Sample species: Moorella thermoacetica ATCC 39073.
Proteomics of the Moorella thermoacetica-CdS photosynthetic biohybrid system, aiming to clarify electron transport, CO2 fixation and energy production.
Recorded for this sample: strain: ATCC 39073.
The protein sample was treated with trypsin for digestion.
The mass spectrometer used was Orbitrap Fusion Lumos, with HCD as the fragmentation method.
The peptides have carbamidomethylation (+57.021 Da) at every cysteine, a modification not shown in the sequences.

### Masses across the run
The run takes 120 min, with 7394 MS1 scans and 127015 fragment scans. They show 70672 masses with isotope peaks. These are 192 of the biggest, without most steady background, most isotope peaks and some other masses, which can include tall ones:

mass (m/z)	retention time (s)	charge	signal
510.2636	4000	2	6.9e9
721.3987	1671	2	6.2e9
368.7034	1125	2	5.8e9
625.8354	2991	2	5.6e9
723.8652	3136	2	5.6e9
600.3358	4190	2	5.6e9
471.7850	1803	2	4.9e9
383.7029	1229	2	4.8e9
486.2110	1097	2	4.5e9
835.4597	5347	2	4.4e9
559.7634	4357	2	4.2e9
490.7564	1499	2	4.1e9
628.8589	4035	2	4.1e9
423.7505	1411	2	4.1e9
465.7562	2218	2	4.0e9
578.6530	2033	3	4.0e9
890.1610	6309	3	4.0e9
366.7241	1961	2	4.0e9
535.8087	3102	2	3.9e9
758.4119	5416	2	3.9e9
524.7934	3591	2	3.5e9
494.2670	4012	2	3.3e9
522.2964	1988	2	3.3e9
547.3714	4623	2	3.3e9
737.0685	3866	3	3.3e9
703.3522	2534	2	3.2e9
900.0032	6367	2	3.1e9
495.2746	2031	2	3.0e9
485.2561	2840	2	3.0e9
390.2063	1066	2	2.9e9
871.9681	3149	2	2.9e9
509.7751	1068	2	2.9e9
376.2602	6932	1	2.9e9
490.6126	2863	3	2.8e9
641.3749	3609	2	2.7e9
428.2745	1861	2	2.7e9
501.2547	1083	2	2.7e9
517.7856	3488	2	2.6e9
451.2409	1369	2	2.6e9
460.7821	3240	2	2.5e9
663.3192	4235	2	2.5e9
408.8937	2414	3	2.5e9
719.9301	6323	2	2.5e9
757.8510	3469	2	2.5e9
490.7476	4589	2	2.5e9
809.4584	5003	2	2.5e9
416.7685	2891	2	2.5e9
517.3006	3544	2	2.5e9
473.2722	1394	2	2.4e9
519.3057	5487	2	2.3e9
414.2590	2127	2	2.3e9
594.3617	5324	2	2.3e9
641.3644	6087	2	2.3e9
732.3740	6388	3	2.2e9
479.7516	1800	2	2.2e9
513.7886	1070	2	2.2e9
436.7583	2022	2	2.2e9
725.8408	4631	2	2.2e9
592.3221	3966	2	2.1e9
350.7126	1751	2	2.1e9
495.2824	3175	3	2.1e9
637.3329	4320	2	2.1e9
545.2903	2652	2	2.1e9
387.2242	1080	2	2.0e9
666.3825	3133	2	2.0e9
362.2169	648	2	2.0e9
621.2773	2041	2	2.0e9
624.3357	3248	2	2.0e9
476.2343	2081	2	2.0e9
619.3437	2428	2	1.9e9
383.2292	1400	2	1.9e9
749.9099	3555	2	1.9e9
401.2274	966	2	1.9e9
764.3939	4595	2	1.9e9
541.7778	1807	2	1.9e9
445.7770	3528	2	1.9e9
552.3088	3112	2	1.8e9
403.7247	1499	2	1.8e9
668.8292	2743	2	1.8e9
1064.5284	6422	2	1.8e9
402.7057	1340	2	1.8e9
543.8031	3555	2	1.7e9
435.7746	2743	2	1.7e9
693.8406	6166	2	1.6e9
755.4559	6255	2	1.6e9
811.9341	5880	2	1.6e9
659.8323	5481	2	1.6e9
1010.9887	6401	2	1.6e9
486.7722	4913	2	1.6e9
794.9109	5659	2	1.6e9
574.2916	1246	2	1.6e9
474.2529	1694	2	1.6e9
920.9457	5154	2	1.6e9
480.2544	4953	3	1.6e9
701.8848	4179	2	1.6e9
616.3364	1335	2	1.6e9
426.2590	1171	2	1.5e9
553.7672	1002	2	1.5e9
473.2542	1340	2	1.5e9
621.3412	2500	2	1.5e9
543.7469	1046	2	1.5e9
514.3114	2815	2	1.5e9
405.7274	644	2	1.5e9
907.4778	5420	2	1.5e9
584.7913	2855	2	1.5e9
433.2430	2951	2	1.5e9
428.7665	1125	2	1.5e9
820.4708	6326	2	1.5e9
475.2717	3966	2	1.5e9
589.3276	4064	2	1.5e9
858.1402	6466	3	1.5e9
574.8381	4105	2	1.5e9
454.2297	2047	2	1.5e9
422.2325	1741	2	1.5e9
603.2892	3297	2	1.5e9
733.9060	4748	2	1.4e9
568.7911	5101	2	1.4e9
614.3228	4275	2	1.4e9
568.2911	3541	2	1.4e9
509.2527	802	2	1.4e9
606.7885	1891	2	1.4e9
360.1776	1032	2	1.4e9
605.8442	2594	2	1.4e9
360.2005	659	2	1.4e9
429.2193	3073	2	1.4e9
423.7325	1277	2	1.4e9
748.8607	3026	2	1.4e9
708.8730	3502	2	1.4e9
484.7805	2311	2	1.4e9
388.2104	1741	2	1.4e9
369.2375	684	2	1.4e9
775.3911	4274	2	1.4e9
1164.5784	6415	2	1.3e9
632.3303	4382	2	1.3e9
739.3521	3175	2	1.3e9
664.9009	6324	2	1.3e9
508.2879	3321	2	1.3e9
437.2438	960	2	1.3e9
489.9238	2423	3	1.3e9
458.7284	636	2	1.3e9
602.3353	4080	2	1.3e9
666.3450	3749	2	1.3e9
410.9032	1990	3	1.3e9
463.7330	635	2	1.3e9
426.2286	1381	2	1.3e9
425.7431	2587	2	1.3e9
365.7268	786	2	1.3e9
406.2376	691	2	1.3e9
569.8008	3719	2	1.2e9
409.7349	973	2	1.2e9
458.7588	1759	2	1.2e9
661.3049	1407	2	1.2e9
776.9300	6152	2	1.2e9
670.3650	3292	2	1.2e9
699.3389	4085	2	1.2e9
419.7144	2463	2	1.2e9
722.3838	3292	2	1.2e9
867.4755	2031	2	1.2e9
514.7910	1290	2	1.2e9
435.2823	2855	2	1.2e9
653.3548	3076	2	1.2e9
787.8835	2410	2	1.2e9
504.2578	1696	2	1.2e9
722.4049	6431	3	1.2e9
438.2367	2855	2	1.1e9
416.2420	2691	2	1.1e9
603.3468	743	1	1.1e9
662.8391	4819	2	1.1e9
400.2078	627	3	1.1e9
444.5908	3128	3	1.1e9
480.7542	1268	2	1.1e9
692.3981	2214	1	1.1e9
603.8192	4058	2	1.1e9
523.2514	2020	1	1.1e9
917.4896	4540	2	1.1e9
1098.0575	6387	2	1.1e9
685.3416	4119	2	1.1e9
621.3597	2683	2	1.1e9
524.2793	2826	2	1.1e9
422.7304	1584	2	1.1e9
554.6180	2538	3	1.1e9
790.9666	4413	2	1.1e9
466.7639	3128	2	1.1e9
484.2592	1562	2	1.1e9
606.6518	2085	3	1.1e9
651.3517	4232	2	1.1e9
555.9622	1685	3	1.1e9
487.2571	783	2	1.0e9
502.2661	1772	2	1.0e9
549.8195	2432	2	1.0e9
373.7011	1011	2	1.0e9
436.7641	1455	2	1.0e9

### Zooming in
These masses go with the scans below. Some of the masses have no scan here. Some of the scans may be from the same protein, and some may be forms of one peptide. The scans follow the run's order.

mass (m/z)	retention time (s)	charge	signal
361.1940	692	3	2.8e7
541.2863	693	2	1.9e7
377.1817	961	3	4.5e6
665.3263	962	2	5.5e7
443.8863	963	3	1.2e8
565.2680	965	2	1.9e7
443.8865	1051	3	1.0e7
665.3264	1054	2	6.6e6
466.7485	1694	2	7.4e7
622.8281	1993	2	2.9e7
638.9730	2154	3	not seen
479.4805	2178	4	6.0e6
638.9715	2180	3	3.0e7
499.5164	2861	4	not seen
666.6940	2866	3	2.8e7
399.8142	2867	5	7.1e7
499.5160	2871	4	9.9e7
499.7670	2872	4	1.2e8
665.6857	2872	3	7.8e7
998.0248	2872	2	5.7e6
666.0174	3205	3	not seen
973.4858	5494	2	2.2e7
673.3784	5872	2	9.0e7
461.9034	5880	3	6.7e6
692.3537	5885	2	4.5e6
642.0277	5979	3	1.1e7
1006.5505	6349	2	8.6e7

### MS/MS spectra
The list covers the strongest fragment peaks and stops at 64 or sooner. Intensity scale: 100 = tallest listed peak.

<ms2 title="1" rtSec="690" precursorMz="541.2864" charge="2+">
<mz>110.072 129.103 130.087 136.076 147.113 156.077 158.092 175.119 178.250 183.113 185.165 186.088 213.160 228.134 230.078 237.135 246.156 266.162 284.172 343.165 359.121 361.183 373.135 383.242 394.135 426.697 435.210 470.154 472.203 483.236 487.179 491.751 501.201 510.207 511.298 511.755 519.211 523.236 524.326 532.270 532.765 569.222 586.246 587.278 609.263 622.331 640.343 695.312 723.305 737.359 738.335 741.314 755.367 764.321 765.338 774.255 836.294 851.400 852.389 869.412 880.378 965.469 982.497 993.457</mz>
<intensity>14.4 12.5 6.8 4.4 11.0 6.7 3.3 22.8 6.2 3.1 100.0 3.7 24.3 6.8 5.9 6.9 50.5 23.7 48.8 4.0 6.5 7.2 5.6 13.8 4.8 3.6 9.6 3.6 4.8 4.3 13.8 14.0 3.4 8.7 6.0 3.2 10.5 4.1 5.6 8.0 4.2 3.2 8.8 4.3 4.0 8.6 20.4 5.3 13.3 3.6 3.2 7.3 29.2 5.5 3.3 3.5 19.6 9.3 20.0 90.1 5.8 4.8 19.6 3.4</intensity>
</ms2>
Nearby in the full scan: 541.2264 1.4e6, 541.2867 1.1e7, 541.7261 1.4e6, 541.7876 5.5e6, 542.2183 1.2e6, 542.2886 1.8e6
Ion assignments: 185.17: a2, 869.41: y7, 284.17: y2, 755.37: y6, 213.16: b2, 266.16: y2-H2O, 640.34: y5, 852.39: y7-NH3, 982.50: y8, 110.07: imm. H, 491.75: y8(2+), 383.24: y3, 487.18: internal NDEQ, 129.10: y1-H2O, 147.11: y1, 435.21: y7(2+), 851.40: y7-H2O, 622.33: y5-H2O, 237.14: internal VH, 130.09: y1-NH3, 228.13: internal LN, 359.12: internal NDE, 511.30: y4, 230.08: internal ND, 373.14: internal DEQ, 472.20: internal LNDE, 965.47: y8-NH3, 483.24: y8-NH3(2+), 426.70: y7-NH3(2+), 737.36: y6-H2O, 738.34: y6-NH3
Best hit: VLNDEQVHK - very high
Source protein: Zn-dependent hydrolases of the beta-lactamase fold protein (Moth_0731, Q2RKJ0)

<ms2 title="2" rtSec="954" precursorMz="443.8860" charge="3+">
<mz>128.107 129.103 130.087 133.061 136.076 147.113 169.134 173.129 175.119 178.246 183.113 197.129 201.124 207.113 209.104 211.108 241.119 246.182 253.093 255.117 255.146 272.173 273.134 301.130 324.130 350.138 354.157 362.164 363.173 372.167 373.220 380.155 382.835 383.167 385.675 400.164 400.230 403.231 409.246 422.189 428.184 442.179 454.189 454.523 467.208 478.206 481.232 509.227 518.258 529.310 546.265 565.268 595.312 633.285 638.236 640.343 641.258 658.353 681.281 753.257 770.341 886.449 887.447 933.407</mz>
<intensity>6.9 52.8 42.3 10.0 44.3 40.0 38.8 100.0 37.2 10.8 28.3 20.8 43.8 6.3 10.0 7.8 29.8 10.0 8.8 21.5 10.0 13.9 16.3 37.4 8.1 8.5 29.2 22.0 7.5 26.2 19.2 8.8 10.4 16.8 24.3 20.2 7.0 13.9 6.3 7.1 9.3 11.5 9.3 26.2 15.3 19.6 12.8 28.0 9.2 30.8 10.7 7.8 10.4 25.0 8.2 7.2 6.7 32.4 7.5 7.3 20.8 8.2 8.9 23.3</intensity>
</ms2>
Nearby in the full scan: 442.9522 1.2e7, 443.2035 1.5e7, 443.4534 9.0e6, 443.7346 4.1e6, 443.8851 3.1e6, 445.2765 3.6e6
Ion assignments: 173.13: a2, 129.10: y1-H2O, 136.08: imm. Y, 201.12: b2, 130.09: y1-NH3, 147.11: y1, 183.11: b2-H2O, 633.29: y7, 385.68: y8(2+), 933.41: y9, 770.34: y8, 467.21: y9(2+), 403.23: y5, 518.26: y6, 565.27: y11(2+)
Best hit: TVPVYHDDAGGAK - very high
Source protein: Zn-dependent hydrolases of the beta-lactamase fold protein (Moth_0731, Q2RKJ0)

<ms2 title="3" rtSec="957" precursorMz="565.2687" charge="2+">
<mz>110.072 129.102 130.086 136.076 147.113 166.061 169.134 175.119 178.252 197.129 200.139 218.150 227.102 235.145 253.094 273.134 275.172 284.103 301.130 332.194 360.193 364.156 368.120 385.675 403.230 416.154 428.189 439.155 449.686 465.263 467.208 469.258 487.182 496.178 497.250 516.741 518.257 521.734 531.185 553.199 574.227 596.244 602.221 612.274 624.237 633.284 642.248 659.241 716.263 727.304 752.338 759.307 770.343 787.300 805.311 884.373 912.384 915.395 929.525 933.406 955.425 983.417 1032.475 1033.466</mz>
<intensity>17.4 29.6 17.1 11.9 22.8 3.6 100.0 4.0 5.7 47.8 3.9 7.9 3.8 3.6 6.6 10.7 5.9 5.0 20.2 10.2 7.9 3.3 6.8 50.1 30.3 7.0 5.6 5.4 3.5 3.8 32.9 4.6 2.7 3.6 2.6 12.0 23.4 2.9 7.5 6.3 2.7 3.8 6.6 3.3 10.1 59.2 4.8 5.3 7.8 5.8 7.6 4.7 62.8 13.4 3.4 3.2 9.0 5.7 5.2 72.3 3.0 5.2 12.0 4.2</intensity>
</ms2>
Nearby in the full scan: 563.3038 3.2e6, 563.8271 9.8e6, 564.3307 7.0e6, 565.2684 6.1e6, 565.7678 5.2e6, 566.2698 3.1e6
Compared with scan 2, this peptide measures about 200.11 Da lighter. The two peak together, so the shorter may have broken off the longer in the ion source. Shared peaks include that scan's y1, y5, y6, y7, y8, y8(2+), y9 and y9(2+).
Ion assignments: 169.13: a2, 933.41: y9, 770.34: y8, 633.28: y7, 385.68: y8(2+), 197.13: b2, 467.21: y9(2+), 403.23: y5, 129.10: y1-H2O, 518.26: y6, 147.11: y1, 301.13: internal YH, 110.07: imm. H, 130.09: y1-NH3, 1032.48: y10, 516.74: y10(2+), 136.08: imm. Y, 273.13: internal YH-CO, 332.19: y4, 912.38: b9, 360.19: b3, 218.15: y2, 752.34: y8-H2O, 531.19: internal YHDD, 416.15: internal YHD, 368.12: internal HDD, 253.09: internal HD, 275.17: y3, 727.30: b6, 915.40: y9-H2O, 428.19: b8(2+), 439.16: internal HDDA, 983.42: b10, 469.26: a4, 200.14: y2-H2O, 612.27: b5, 364.16: b6(2+), 955.43: a10, 497.25: b4
Best hit: PVYHDDAGGAK - very high
Source protein: Zn-dependent hydrolases of the beta-lactamase fold protein (Moth_0731, Q2RKJ0)

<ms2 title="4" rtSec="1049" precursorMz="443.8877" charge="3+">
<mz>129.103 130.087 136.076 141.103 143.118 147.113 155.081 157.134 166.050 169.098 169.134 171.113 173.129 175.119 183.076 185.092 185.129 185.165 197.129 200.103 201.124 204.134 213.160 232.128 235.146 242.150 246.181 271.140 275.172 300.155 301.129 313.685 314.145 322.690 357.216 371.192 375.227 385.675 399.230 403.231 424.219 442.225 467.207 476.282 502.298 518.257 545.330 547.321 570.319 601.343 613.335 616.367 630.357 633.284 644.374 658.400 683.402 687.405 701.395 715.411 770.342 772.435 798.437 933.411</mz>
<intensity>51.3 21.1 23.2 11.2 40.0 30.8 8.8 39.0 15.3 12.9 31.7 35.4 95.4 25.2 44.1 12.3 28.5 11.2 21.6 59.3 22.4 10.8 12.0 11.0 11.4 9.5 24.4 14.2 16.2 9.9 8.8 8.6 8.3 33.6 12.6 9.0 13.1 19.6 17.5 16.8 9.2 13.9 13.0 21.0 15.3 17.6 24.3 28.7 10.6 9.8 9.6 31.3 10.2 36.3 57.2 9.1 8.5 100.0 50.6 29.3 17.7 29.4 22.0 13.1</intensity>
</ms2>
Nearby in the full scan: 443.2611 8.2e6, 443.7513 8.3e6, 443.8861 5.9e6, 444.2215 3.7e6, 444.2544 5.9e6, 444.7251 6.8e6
The same precursor as scan 2, but 2 min later. The peaks in common include that scan's y1, y5, y6, y7, y8, y8(2+), y9 and y9(2+).
Ion assignments: 173.13: a2, 129.10: y1-H2O, 633.28: y7, 147.11: y1, 136.08: imm. Y, 201.12: b2, 130.09: y1-NH3, 385.68: y8(2+), 770.34: y8, 518.26: y6, 403.23: y5, 275.17: y3, 933.41: y9, 467.21: y9(2+)
Best hit: TVPVYHDDAGGAK - very high
Source protein: Zn-dependent hydrolases of the beta-lactamase fold protein (Moth_0731, Q2RKJ0)

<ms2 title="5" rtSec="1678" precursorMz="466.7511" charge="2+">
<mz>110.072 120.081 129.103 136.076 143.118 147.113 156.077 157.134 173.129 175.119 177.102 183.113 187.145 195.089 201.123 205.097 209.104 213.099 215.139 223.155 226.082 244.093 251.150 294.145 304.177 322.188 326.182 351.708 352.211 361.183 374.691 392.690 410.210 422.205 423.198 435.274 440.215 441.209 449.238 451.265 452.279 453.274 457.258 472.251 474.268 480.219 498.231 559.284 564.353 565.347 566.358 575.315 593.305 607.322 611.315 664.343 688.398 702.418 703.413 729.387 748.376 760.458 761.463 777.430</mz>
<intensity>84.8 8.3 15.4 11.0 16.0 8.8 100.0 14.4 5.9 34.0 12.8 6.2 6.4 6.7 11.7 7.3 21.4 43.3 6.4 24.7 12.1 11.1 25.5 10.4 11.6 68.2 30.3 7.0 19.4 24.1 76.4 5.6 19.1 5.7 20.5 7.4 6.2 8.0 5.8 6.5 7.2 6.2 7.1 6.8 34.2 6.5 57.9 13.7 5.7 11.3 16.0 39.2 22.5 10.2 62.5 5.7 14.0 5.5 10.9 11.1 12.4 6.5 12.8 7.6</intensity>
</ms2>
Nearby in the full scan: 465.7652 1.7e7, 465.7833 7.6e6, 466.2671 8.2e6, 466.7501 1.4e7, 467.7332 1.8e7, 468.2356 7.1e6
Ion assignments: 156.08: y1, 110.07: imm. H, 374.69: y7(2+), 322.19: b3, 611.32: y6, 498.23: y5, 213.10: y2, 326.18: y3, 251.15: internal HL, 223.16: internal HL-CO, 593.31: y6-H2O, 209.10: internal AH, 423.20: y4-H2O, 410.21: y8(2+), 157.13: a2, 748.38: y7, 304.18: b3-H2O, 607.32: b6, 441.21: y4, 777.43: b8, 435.27: b4, 195.09: y2-H2O, 480.22: y5-H2O
Best hit: LAHLGDLGH - very high
Source protein: Zn-dependent hydrolases of the beta-lactamase fold protein (Moth_0731, Q2RKJ0)

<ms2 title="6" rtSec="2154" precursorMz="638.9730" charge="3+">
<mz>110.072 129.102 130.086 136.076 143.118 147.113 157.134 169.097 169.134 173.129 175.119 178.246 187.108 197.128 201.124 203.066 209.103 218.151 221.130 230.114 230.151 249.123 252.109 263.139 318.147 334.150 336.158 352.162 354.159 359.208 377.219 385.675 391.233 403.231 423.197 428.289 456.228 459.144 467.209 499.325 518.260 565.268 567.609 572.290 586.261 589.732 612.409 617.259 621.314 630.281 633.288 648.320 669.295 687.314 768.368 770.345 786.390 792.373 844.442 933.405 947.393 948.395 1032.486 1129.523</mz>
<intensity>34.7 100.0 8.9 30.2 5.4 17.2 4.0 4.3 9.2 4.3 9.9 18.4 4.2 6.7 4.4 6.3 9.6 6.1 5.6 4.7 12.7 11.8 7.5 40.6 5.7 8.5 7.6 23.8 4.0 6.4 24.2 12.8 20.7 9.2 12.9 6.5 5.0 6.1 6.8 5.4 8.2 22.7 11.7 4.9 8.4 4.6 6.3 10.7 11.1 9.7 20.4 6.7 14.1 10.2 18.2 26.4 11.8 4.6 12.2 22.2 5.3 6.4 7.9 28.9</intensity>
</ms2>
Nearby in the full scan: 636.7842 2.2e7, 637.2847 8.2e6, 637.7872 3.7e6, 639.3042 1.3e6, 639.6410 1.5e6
Compared with scan 4, this peptide measures about 585.26 Da heavier. Shared peaks include that scan's y1, y5, y6, y7, y8, y8(2+), y9 and y9(2+). Moved by the same mass: scan 4's b2 to 786.39 (b7 here).
Ion assignments: 129.10: y1-H2O, 263.14: internal VY, 110.07: imm. H, 136.08: imm. Y, 1129.52: y11, 770.35: y8, 352.16: b3, 565.27: y11(2+), 933.41: y9, 633.29: y7, 768.37: b7-H2O, 147.11: y1, 669.30: b6-H2O, 423.20: b4, 385.68: y8(2+), 786.39: b7, 567.61: y16(3+), 687.31: b6, 209.10: internal HA, 403.23: y5, 169.13: internal VP-CO, 130.09: y1-NH3, 334.15: b3-H2O, 586.26: b5, 518.26: y6, 1032.49: y10, 336.16: internal AYT, 467.21: y9(2+), 197.13: internal VP, 218.15: y2, 318.15: internal AYT-H2O, 792.37: b14(2+), 201.12: y2-NH3, 187.11: a2
Best hit: DVHAYTVPVYHDDAGGAK - very high
Source protein: Zn-dependent hydrolases of the beta-lactamase fold protein (Moth_0731, Q2RKJ0)

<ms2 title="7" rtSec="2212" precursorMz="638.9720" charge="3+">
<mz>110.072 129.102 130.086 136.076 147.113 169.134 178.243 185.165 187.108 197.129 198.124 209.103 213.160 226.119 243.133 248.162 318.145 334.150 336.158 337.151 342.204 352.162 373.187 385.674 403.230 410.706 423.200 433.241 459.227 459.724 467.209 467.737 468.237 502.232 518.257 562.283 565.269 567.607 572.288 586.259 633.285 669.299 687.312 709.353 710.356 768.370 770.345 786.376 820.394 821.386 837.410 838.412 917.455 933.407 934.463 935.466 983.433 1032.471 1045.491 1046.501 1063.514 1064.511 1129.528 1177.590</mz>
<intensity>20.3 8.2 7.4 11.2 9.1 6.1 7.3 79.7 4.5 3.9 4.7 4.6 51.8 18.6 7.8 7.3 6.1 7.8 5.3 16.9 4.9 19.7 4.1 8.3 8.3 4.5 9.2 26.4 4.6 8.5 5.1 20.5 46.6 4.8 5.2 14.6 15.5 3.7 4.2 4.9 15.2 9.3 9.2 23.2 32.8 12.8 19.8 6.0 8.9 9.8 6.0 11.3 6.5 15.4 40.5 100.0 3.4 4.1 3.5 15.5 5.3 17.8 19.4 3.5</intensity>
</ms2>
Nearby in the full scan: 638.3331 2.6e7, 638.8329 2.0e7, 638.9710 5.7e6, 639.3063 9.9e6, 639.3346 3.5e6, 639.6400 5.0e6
Same precursor as scan 6. Shared peaks include scan 6's y8, y8(2+), y9, y9(2+), y10, y11, y11(2+) and y16(3+).
Ion assignments: 110.07: imm. H, 770.35: y8, 352.16: b3, 1129.53: y11, 565.27: y11(2+), 933.41: y9, 633.29: y7, 768.37: b7-H2O, 136.08: imm. Y, 669.30: b6-H2O, 423.20: b4, 687.31: b6, 147.11: y1, 403.23: y5, 385.67: y8(2+), 129.10: y1-H2O, 334.15: b3-H2O, 130.09: y1-NH3, 318.15: internal AYT-H2O, 786.38: b7, 336.16: internal AYT, 518.26: y6, 467.21: y9(2+), 586.26: b5, 187.11: a2, 1032.47: y10, 567.61: y16(3+)
Best hit: DVHAYTVPVYHDDAGGAK - very high
Source protein: Zn-dependent hydrolases of the beta-lactamase fold protein (Moth_0731, Q2RKJ0)
Further peaks fit a co-eluting peptide: VLEPQFEGQTK [z=2] - 213.16: b2, 248.16: y2, 342.20: b3, 433.24: y4, 562.28: y5, 709.35: y6, 837.41: y7, 934.46: y8, 1063.51: y9

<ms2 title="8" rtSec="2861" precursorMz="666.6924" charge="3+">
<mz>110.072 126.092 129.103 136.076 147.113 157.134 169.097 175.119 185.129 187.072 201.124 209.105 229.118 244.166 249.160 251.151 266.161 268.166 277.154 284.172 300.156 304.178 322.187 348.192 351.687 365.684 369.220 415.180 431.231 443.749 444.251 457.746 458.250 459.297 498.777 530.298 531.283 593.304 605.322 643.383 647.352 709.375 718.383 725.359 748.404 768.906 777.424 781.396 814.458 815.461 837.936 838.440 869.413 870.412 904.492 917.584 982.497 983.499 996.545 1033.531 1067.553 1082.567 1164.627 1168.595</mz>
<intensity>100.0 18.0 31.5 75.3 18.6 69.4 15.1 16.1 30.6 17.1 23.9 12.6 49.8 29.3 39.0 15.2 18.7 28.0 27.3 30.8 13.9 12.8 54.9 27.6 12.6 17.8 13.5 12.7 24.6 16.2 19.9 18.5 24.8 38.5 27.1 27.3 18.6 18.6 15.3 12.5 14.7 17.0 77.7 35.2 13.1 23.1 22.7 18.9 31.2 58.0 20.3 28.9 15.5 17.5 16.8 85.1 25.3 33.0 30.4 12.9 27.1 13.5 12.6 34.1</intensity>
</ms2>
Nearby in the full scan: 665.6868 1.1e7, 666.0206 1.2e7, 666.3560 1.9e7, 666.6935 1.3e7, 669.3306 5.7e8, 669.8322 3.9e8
Ion assignments: 110.07: imm. H, 157.13: a2, 322.19: b3, 983.50: y8 iso1, 129.10: y1-H2O, 284.17: y2, 185.13: b2, 982.50: y8, 458.25: b9(2+) iso1, 777.42: b8, 266.16: y2-H2O, 147.11: y1, 457.75: b9(2+), 870.41: y7 iso1, 869.41: y7, 304.18: b3-H2O
Best hit: LAHLGDLGHVLNDEQVHK isolated at M+3 - high
Source protein: Zn-dependent hydrolases of the beta-lactamase fold protein (Moth_0731, Q2RKJ0)

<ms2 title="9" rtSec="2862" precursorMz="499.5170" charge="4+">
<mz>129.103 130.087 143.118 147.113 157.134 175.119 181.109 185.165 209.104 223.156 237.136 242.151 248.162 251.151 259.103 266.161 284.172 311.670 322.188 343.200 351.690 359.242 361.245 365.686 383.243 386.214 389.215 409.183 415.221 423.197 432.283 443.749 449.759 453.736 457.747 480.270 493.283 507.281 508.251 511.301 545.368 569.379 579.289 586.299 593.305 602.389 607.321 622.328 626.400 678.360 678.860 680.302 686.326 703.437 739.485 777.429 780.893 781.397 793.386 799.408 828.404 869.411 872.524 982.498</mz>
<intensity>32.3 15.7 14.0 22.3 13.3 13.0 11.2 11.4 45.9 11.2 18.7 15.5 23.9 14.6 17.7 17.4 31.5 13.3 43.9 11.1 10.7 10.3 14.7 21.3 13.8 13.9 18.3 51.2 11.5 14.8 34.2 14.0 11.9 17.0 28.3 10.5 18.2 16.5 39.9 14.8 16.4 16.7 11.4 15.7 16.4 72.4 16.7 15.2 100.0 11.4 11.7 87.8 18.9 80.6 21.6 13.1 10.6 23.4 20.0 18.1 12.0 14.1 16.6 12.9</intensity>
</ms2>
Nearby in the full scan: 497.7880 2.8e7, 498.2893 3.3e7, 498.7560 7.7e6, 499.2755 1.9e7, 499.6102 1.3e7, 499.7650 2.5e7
Compared with scan 1, this peptide measures about 913.48 Da heavier. The peaks in common include scan 1's y1, y2, y3, y4, y7 and y8.
Ion assignments: 322.19: b3, 129.10: y1-H2O, 284.17: y2, 457.75: b9(2+), 147.11: y1, 389.22: b8(2+), 266.16: y2-H2O, 607.32: b6, 507.28: b10(2+), 130.09: y1-NH3, 622.33: y5-H2O, 423.20: internal HLGD, 511.30: y4, 869.41: y7, 383.24: y3, 311.67: y5-H2O(2+), 157.13: a2, 777.43: b8, 982.50: y8, 678.86: b13(2+) iso1, 678.36: b13(2+), 780.89: y14(2+)
Best hit: LAHLGDLGHVLNDEQVHK - very high
Source protein: Zn-dependent hydrolases of the beta-lactamase fold protein (Moth_0731, Q2RKJ0)
Further peaks fit a co-eluting peptide: EEIGPILAR [z=2] - 175.12: y1, 359.24: y3, 569.38: y5, 626.40: y6, 739.49: y7

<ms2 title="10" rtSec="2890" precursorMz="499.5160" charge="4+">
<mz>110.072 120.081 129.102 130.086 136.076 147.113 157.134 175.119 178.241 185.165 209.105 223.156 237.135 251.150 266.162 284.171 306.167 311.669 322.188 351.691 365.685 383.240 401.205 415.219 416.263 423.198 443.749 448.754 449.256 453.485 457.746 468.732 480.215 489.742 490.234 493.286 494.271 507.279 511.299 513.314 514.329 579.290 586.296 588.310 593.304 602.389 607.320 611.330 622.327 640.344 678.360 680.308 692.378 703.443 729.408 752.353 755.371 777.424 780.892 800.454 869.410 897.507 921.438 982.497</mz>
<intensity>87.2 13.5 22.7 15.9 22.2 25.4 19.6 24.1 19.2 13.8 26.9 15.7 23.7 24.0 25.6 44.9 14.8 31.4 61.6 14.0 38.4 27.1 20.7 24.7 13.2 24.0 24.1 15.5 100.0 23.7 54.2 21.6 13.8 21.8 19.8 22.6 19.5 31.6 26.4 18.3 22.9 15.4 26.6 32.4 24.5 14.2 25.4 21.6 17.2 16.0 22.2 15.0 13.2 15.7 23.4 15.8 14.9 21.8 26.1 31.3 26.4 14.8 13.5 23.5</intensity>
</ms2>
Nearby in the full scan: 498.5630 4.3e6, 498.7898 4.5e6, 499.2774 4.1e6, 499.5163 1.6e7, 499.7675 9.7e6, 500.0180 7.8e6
The same precursor as scan 9 and at about the same time. Recurring here: scan 9's b13(2+), y1, y2, y3, y4, y7, y8 and y14(2+).
Ion assignments: 110.07: imm. H, 322.19: b3, 457.75: b9(2+), 284.17: y2, 507.28: b10(2+), 311.67: y5-H2O(2+), 383.24: y3, 511.30: y4, 869.41: y7, 780.89: y14(2+), 266.16: y2-H2O, 147.11: y1, 607.32: b6, 423.20: internal HLGD, 453.49: y16(4+), 982.50: y8, 129.10: y1-H2O, 493.29: y4-H2O, 678.36: b13(2+), 777.42: b8, 157.13: a2, 494.27: y4-NH3, 622.33: y5-H2O, 640.34: y5, 130.09: y1-NH3, 755.37: y6
Best hit: LAHLGDLGHVLNDEQVHK - very high
Source protein: Zn-dependent hydrolases of the beta-lactamase fold protein (Moth_0731, Q2RKJ0)

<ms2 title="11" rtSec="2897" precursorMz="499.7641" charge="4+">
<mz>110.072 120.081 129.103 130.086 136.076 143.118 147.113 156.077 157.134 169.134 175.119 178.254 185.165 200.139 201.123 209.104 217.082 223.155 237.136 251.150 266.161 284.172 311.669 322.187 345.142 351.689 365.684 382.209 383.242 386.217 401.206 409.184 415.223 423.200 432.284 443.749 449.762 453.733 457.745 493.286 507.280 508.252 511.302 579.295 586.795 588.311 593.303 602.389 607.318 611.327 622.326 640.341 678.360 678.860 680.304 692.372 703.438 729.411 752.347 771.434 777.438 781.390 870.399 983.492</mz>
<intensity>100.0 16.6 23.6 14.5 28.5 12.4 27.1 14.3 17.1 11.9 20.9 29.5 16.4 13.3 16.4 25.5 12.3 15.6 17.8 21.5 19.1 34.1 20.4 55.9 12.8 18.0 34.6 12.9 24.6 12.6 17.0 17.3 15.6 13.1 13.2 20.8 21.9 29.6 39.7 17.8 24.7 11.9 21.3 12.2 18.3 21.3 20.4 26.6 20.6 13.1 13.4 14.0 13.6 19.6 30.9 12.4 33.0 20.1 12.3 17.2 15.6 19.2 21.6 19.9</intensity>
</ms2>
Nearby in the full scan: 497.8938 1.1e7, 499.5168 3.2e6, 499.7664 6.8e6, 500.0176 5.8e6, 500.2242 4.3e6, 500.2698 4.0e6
Relative to scan 9, this peptide measures about 0.99 Da heavier. Shared peaks include that scan's b6, b8, b9(2+), b10(2+), y1, y2, y3 and y4. Moved by the same mass, divided by the ion's charge: that scan's b13(2+) to 678.86, y7 to 870.40, y8 to 983.49, y14(2+) to 781.39.
Ion assignments: 110.07: imm. H, 322.19: b3, 457.75: b9(2+), 284.17: y2, 453.73: y16(4+), 147.11: y1, 507.28: b10(2+), 383.24: y3, 129.10: y1-H2O, 870.40: y7, 511.30: y4, 607.32: b6, 311.67: y5-H2O(2+), 983.49: y8, 678.86: b13(2+), 781.39: y14(2+), 266.16: y2-H2O, 493.29: y4-H2O, 157.13: a2, 777.44: b8, 130.09: y1-NH3, 640.34: y5, 622.33: y5-H2O, 423.20: internal HLGD
Best hit: LAHLGDLGHVLN(+0.98)DEQVHK - high
Source protein: Zn-dependent hydrolases of the beta-lactamase fold protein (Moth_0731, Q2RKJ0)

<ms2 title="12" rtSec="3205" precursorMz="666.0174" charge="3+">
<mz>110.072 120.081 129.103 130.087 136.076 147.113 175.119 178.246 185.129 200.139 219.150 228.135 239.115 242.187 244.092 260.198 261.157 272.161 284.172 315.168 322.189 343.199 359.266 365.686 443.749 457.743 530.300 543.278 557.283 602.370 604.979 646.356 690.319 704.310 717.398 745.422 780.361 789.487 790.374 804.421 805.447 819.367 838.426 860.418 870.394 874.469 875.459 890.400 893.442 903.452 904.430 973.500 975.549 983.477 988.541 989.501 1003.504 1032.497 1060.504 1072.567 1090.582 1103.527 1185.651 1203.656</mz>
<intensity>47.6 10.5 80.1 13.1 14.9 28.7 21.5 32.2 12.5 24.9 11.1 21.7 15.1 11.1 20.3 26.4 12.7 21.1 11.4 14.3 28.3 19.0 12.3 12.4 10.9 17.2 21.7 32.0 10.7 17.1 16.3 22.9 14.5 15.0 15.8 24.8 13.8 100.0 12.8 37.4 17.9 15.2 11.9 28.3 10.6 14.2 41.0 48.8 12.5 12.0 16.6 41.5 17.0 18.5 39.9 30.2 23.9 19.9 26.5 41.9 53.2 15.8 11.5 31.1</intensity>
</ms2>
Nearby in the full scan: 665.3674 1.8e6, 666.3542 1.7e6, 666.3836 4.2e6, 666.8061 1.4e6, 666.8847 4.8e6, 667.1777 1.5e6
Ion assignments: 129.10: y1-H2O, 110.07: imm. H, 147.11: y1, 322.19: b3, 983.48: y8, 457.74: b9(2+), 130.09: y1-NH3, 185.13: b2, 284.17: y2, 870.39: y7
Best hit: LAHLGDLGHVLN(+0.98)DEQVHK - low; else LAHLGDLGHVLNDEQ(+0.98)VHK - very low
These differ only in where the modification sits.
Source protein: Zn-dependent hydrolases of the beta-lactamase fold protein (Moth_0731, Q2RKJ0), if the peptide is right

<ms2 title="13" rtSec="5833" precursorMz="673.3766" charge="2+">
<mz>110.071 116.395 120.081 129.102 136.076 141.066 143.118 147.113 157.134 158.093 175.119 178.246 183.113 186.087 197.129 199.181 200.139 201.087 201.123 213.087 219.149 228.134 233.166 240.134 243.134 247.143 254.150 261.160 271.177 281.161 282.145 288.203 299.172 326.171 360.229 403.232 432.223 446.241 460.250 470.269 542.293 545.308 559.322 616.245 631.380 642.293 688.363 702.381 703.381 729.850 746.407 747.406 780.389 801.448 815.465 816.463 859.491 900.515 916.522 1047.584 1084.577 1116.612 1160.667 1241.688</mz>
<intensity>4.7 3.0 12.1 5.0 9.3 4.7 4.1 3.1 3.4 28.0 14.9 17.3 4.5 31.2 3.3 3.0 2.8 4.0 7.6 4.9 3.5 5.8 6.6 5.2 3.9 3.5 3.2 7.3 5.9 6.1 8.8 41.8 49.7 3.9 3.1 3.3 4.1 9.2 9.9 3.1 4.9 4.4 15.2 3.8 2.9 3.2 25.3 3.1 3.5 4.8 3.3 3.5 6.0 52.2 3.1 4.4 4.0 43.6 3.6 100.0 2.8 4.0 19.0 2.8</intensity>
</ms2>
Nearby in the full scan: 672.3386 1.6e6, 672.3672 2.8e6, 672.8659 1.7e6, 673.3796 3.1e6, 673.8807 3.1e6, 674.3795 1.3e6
Ion assignments: 1047.58: y9, 801.45: y7, 299.17: b3, 900.52: y8, 288.20: y2, 186.09: b2, 158.09: a2, 688.36: y6, 1160.67: y10, 559.32: y5, 175.12: y1, 120.08: imm. F, 460.25: y4, 446.24: b4, 282.15: b3-NH3, 261.16: internal IF, 233.17: internal IF-CO, 281.16: b3-H2O, 271.18: a3, 542.29: y5-NH3, 545.31: b5, 243.13: internal LE, 219.15: internal FV-CO, 247.14: internal FV, 403.23: y3, 360.23: internal IFV
Best hit: NAIFVLEVGDLR - very high
Source protein: Zn-dependent hydrolases of the beta-lactamase fold protein (Moth_0731, Q2RKJ0)

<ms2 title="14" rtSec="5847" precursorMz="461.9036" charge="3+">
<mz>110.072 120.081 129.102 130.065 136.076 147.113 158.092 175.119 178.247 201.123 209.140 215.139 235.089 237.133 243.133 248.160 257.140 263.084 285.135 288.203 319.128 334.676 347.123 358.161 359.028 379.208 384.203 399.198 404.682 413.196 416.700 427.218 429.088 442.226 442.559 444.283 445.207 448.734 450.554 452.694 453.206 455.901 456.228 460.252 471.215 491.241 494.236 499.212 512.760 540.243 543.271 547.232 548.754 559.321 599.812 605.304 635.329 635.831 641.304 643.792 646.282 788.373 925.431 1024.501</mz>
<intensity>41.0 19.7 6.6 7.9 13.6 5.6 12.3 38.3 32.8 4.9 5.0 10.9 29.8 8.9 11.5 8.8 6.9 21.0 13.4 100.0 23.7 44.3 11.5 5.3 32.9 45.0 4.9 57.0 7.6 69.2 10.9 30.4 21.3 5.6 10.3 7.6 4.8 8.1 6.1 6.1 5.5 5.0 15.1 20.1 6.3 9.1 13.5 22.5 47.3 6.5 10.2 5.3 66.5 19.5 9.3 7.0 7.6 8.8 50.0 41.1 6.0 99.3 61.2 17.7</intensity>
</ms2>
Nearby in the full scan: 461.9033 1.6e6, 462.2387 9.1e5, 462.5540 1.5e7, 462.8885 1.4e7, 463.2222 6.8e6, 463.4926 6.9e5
Against scan 13, this peptide measures about 37.95 Da heavier. Recurring here: scan 13's y1, y2, y4 and y5.
Ion assignments: 288.20: y2, 175.12: y1, 460.25: y4, 120.08: imm. F, 559.32: y5, 456.23: precursor-NH3(3+), 158.09: a2, 543.27: y9(2+), 599.81: y10(2+), 635.83: y11(2+) iso1, 635.33: y11(2+), 455.90: precursor-H2O(3+)
Best hit: NAIFVLEVGDLR plus a calcium ion in place of two protons (+37.947 Da), site not determined - high
Source protein: Zn-dependent hydrolases of the beta-lactamase fold protein (Moth_0731, Q2RKJ0)

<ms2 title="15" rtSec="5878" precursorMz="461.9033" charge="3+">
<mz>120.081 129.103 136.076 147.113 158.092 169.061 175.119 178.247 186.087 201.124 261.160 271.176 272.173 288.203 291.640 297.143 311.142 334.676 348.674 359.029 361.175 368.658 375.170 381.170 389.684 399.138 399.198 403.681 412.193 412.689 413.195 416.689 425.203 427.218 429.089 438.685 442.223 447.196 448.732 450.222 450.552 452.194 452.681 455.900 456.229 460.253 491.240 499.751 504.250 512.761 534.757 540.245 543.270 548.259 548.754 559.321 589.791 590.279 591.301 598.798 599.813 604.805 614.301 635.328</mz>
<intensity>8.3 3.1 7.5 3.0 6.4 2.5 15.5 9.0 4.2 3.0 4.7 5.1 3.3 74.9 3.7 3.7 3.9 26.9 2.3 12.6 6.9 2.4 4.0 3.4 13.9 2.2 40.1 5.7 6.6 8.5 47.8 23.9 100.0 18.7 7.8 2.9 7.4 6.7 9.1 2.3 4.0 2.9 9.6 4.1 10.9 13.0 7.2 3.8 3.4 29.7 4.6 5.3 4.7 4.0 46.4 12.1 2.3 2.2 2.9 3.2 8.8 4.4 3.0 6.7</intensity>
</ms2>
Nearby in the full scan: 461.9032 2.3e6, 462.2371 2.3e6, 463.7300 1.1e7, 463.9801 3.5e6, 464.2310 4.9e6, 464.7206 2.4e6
Same precursor as scan 14. Recurring here: that scan's y1, y2, y4, y5, y9(2+), y10(2+) and y11(2+).
Ion assignments: 288.20: y2, 175.12: y1, 460.25: y4, 559.32: y5, 456.23: precursor-NH3(3+), 599.81: y10(2+), 120.08: imm. F, 635.33: y11(2+), 158.09: a2, 271.18: a3, 543.27: y9(2+), 534.76: y9-NH3(2+), 186.09: b2, 455.90: precursor-H2O(3+), 591.30: y10-NH3(2+), 169.06: b2-NH3
Best hit: NAIFVLEVGDLR with a calcium ion in place of two protons (+37.947 Da) (unlocalised) - high
Source protein: Zn-dependent hydrolases of the beta-lactamase fold protein (Moth_0731, Q2RKJ0)

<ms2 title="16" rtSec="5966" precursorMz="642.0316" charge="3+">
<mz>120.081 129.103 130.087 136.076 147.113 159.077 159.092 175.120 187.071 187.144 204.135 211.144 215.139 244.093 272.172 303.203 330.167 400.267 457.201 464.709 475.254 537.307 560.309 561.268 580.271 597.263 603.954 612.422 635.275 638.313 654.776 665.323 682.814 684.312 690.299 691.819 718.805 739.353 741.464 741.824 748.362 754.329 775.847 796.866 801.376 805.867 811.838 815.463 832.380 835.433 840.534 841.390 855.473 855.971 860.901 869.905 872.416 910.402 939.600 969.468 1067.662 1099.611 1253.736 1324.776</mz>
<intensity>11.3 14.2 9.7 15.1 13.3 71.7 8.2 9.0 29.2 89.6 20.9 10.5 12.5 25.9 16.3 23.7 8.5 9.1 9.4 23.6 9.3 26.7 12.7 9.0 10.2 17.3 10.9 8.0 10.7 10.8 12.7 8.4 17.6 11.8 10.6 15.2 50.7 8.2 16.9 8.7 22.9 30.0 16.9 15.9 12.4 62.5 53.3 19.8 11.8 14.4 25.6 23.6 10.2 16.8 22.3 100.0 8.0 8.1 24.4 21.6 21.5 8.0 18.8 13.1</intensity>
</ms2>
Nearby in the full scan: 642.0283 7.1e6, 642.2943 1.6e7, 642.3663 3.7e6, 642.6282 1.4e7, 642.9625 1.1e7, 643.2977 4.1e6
Ion assignments: 187.14: a2, 840.53: y7, 939.60: y8, 1067.66: y9, 1253.74: y10, 741.46: y6, 855.97: y15(2+) iso1, 272.17: y2, 1324.78: y11, 215.14: b2, 855.47: y15(2+), 400.27: y3, 175.12: y1, 330.17: b3, 159.09: imm. W, 612.42: y5
Best hit: TIDAAQAWQVVEVLKPR - high
Source protein: Zn-dependent hydrolases of the beta-lactamase fold protein (Moth_0731, Q2RKJ0)

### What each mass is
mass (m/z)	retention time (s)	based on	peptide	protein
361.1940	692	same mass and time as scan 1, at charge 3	VLNDEQVHK	Zn-dependent hydrolases of the beta-lactamase fold protein (Q2RKJ0)
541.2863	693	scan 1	VLNDEQVHK	Zn-dependent hydrolases of the beta-lactamase fold protein (Q2RKJ0)
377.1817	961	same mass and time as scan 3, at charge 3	PVYHDDAGGAK	Zn-dependent hydrolases of the beta-lactamase fold protein (Q2RKJ0)
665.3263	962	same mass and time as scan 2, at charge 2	TVPVYHDDAGGAK	Zn-dependent hydrolases of the beta-lactamase fold protein (Q2RKJ0)
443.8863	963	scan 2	TVPVYHDDAGGAK	Zn-dependent hydrolases of the beta-lactamase fold protein (Q2RKJ0)
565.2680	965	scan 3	PVYHDDAGGAK	Zn-dependent hydrolases of the beta-lactamase fold protein (Q2RKJ0)
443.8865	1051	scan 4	TVPVYHDDAGGAK	Zn-dependent hydrolases of the beta-lactamase fold protein (Q2RKJ0)
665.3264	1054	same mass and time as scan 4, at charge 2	TVPVYHDDAGGAK	Zn-dependent hydrolases of the beta-lactamase fold protein (Q2RKJ0)
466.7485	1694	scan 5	LAHLGDLGH	Zn-dependent hydrolases of the beta-lactamase fold protein (Q2RKJ0)
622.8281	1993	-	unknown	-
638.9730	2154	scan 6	DVHAYTVPVYHDDAGGAK	Zn-dependent hydrolases of the beta-lactamase fold protein (Q2RKJ0)
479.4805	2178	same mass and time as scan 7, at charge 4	DVHAYTVPVYHDDAGGAK	Zn-dependent hydrolases of the beta-lactamase fold protein (Q2RKJ0)
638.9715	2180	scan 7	DVHAYTVPVYHDDAGGAK	Zn-dependent hydrolases of the beta-lactamase fold protein (Q2RKJ0)
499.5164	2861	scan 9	LAHLGDLGHVLNDEQVHK	Zn-dependent hydrolases of the beta-lactamase fold protein (Q2RKJ0)
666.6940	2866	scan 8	LAHLGDLGHVLNDEQVHK isolated at M+3	Zn-dependent hydrolases of the beta-lactamase fold protein (Q2RKJ0)
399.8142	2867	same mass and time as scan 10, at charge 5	LAHLGDLGHVLNDEQVHK	Zn-dependent hydrolases of the beta-lactamase fold protein (Q2RKJ0)
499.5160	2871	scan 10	LAHLGDLGHVLNDEQVHK	Zn-dependent hydrolases of the beta-lactamase fold protein (Q2RKJ0)
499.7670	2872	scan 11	LAHLGDLGHVLN(+0.98)DEQVHK	Zn-dependent hydrolases of the beta-lactamase fold protein (Q2RKJ0)
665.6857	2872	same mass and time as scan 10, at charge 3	LAHLGDLGHVLNDEQVHK	Zn-dependent hydrolases of the beta-lactamase fold protein (Q2RKJ0)
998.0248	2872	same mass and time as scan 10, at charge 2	LAHLGDLGHVLNDEQVHK	Zn-dependent hydrolases of the beta-lactamase fold protein (Q2RKJ0)
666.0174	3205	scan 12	LAHLGDLGHVLN(+0.98)DEQVHK (only a guess)	Zn-dependent hydrolases of the beta-lactamase fold protein (Q2RKJ0), if the peptide is right
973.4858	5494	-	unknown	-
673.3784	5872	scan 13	NAIFVLEVGDLR	Zn-dependent hydrolases of the beta-lactamase fold protein (Q2RKJ0)
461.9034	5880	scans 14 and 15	NAIFVLEVGDLR with a calcium ion in place of two protons (+37.947 Da) (unlocalised)	Zn-dependent hydrolases of the beta-lactamase fold protein (Q2RKJ0)
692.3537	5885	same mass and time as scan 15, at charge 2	NAIFVLEVGDLR, carrying a calcium ion in place of two protons (+37.947 Da) at an undetermined site	Zn-dependent hydrolases of the beta-lactamase fold protein (Q2RKJ0)
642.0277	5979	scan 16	TIDAAQAWQVVEVLKPR	Zn-dependent hydrolases of the beta-lactamase fold protein (Q2RKJ0)
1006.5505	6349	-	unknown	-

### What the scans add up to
- Scans 1, 2, 3, 4, 5, 6, 7, 8, 9, 10, 11, 13, 14, 15 and 16: 8 peptides of Zn-dependent hydrolases of the beta-lactamase fold protein (Moth_0731, Q2RKJ0). These scans cover residues 80-97, 101-130 and 146-162 of its 223 residues. Scan 12 may belong here too.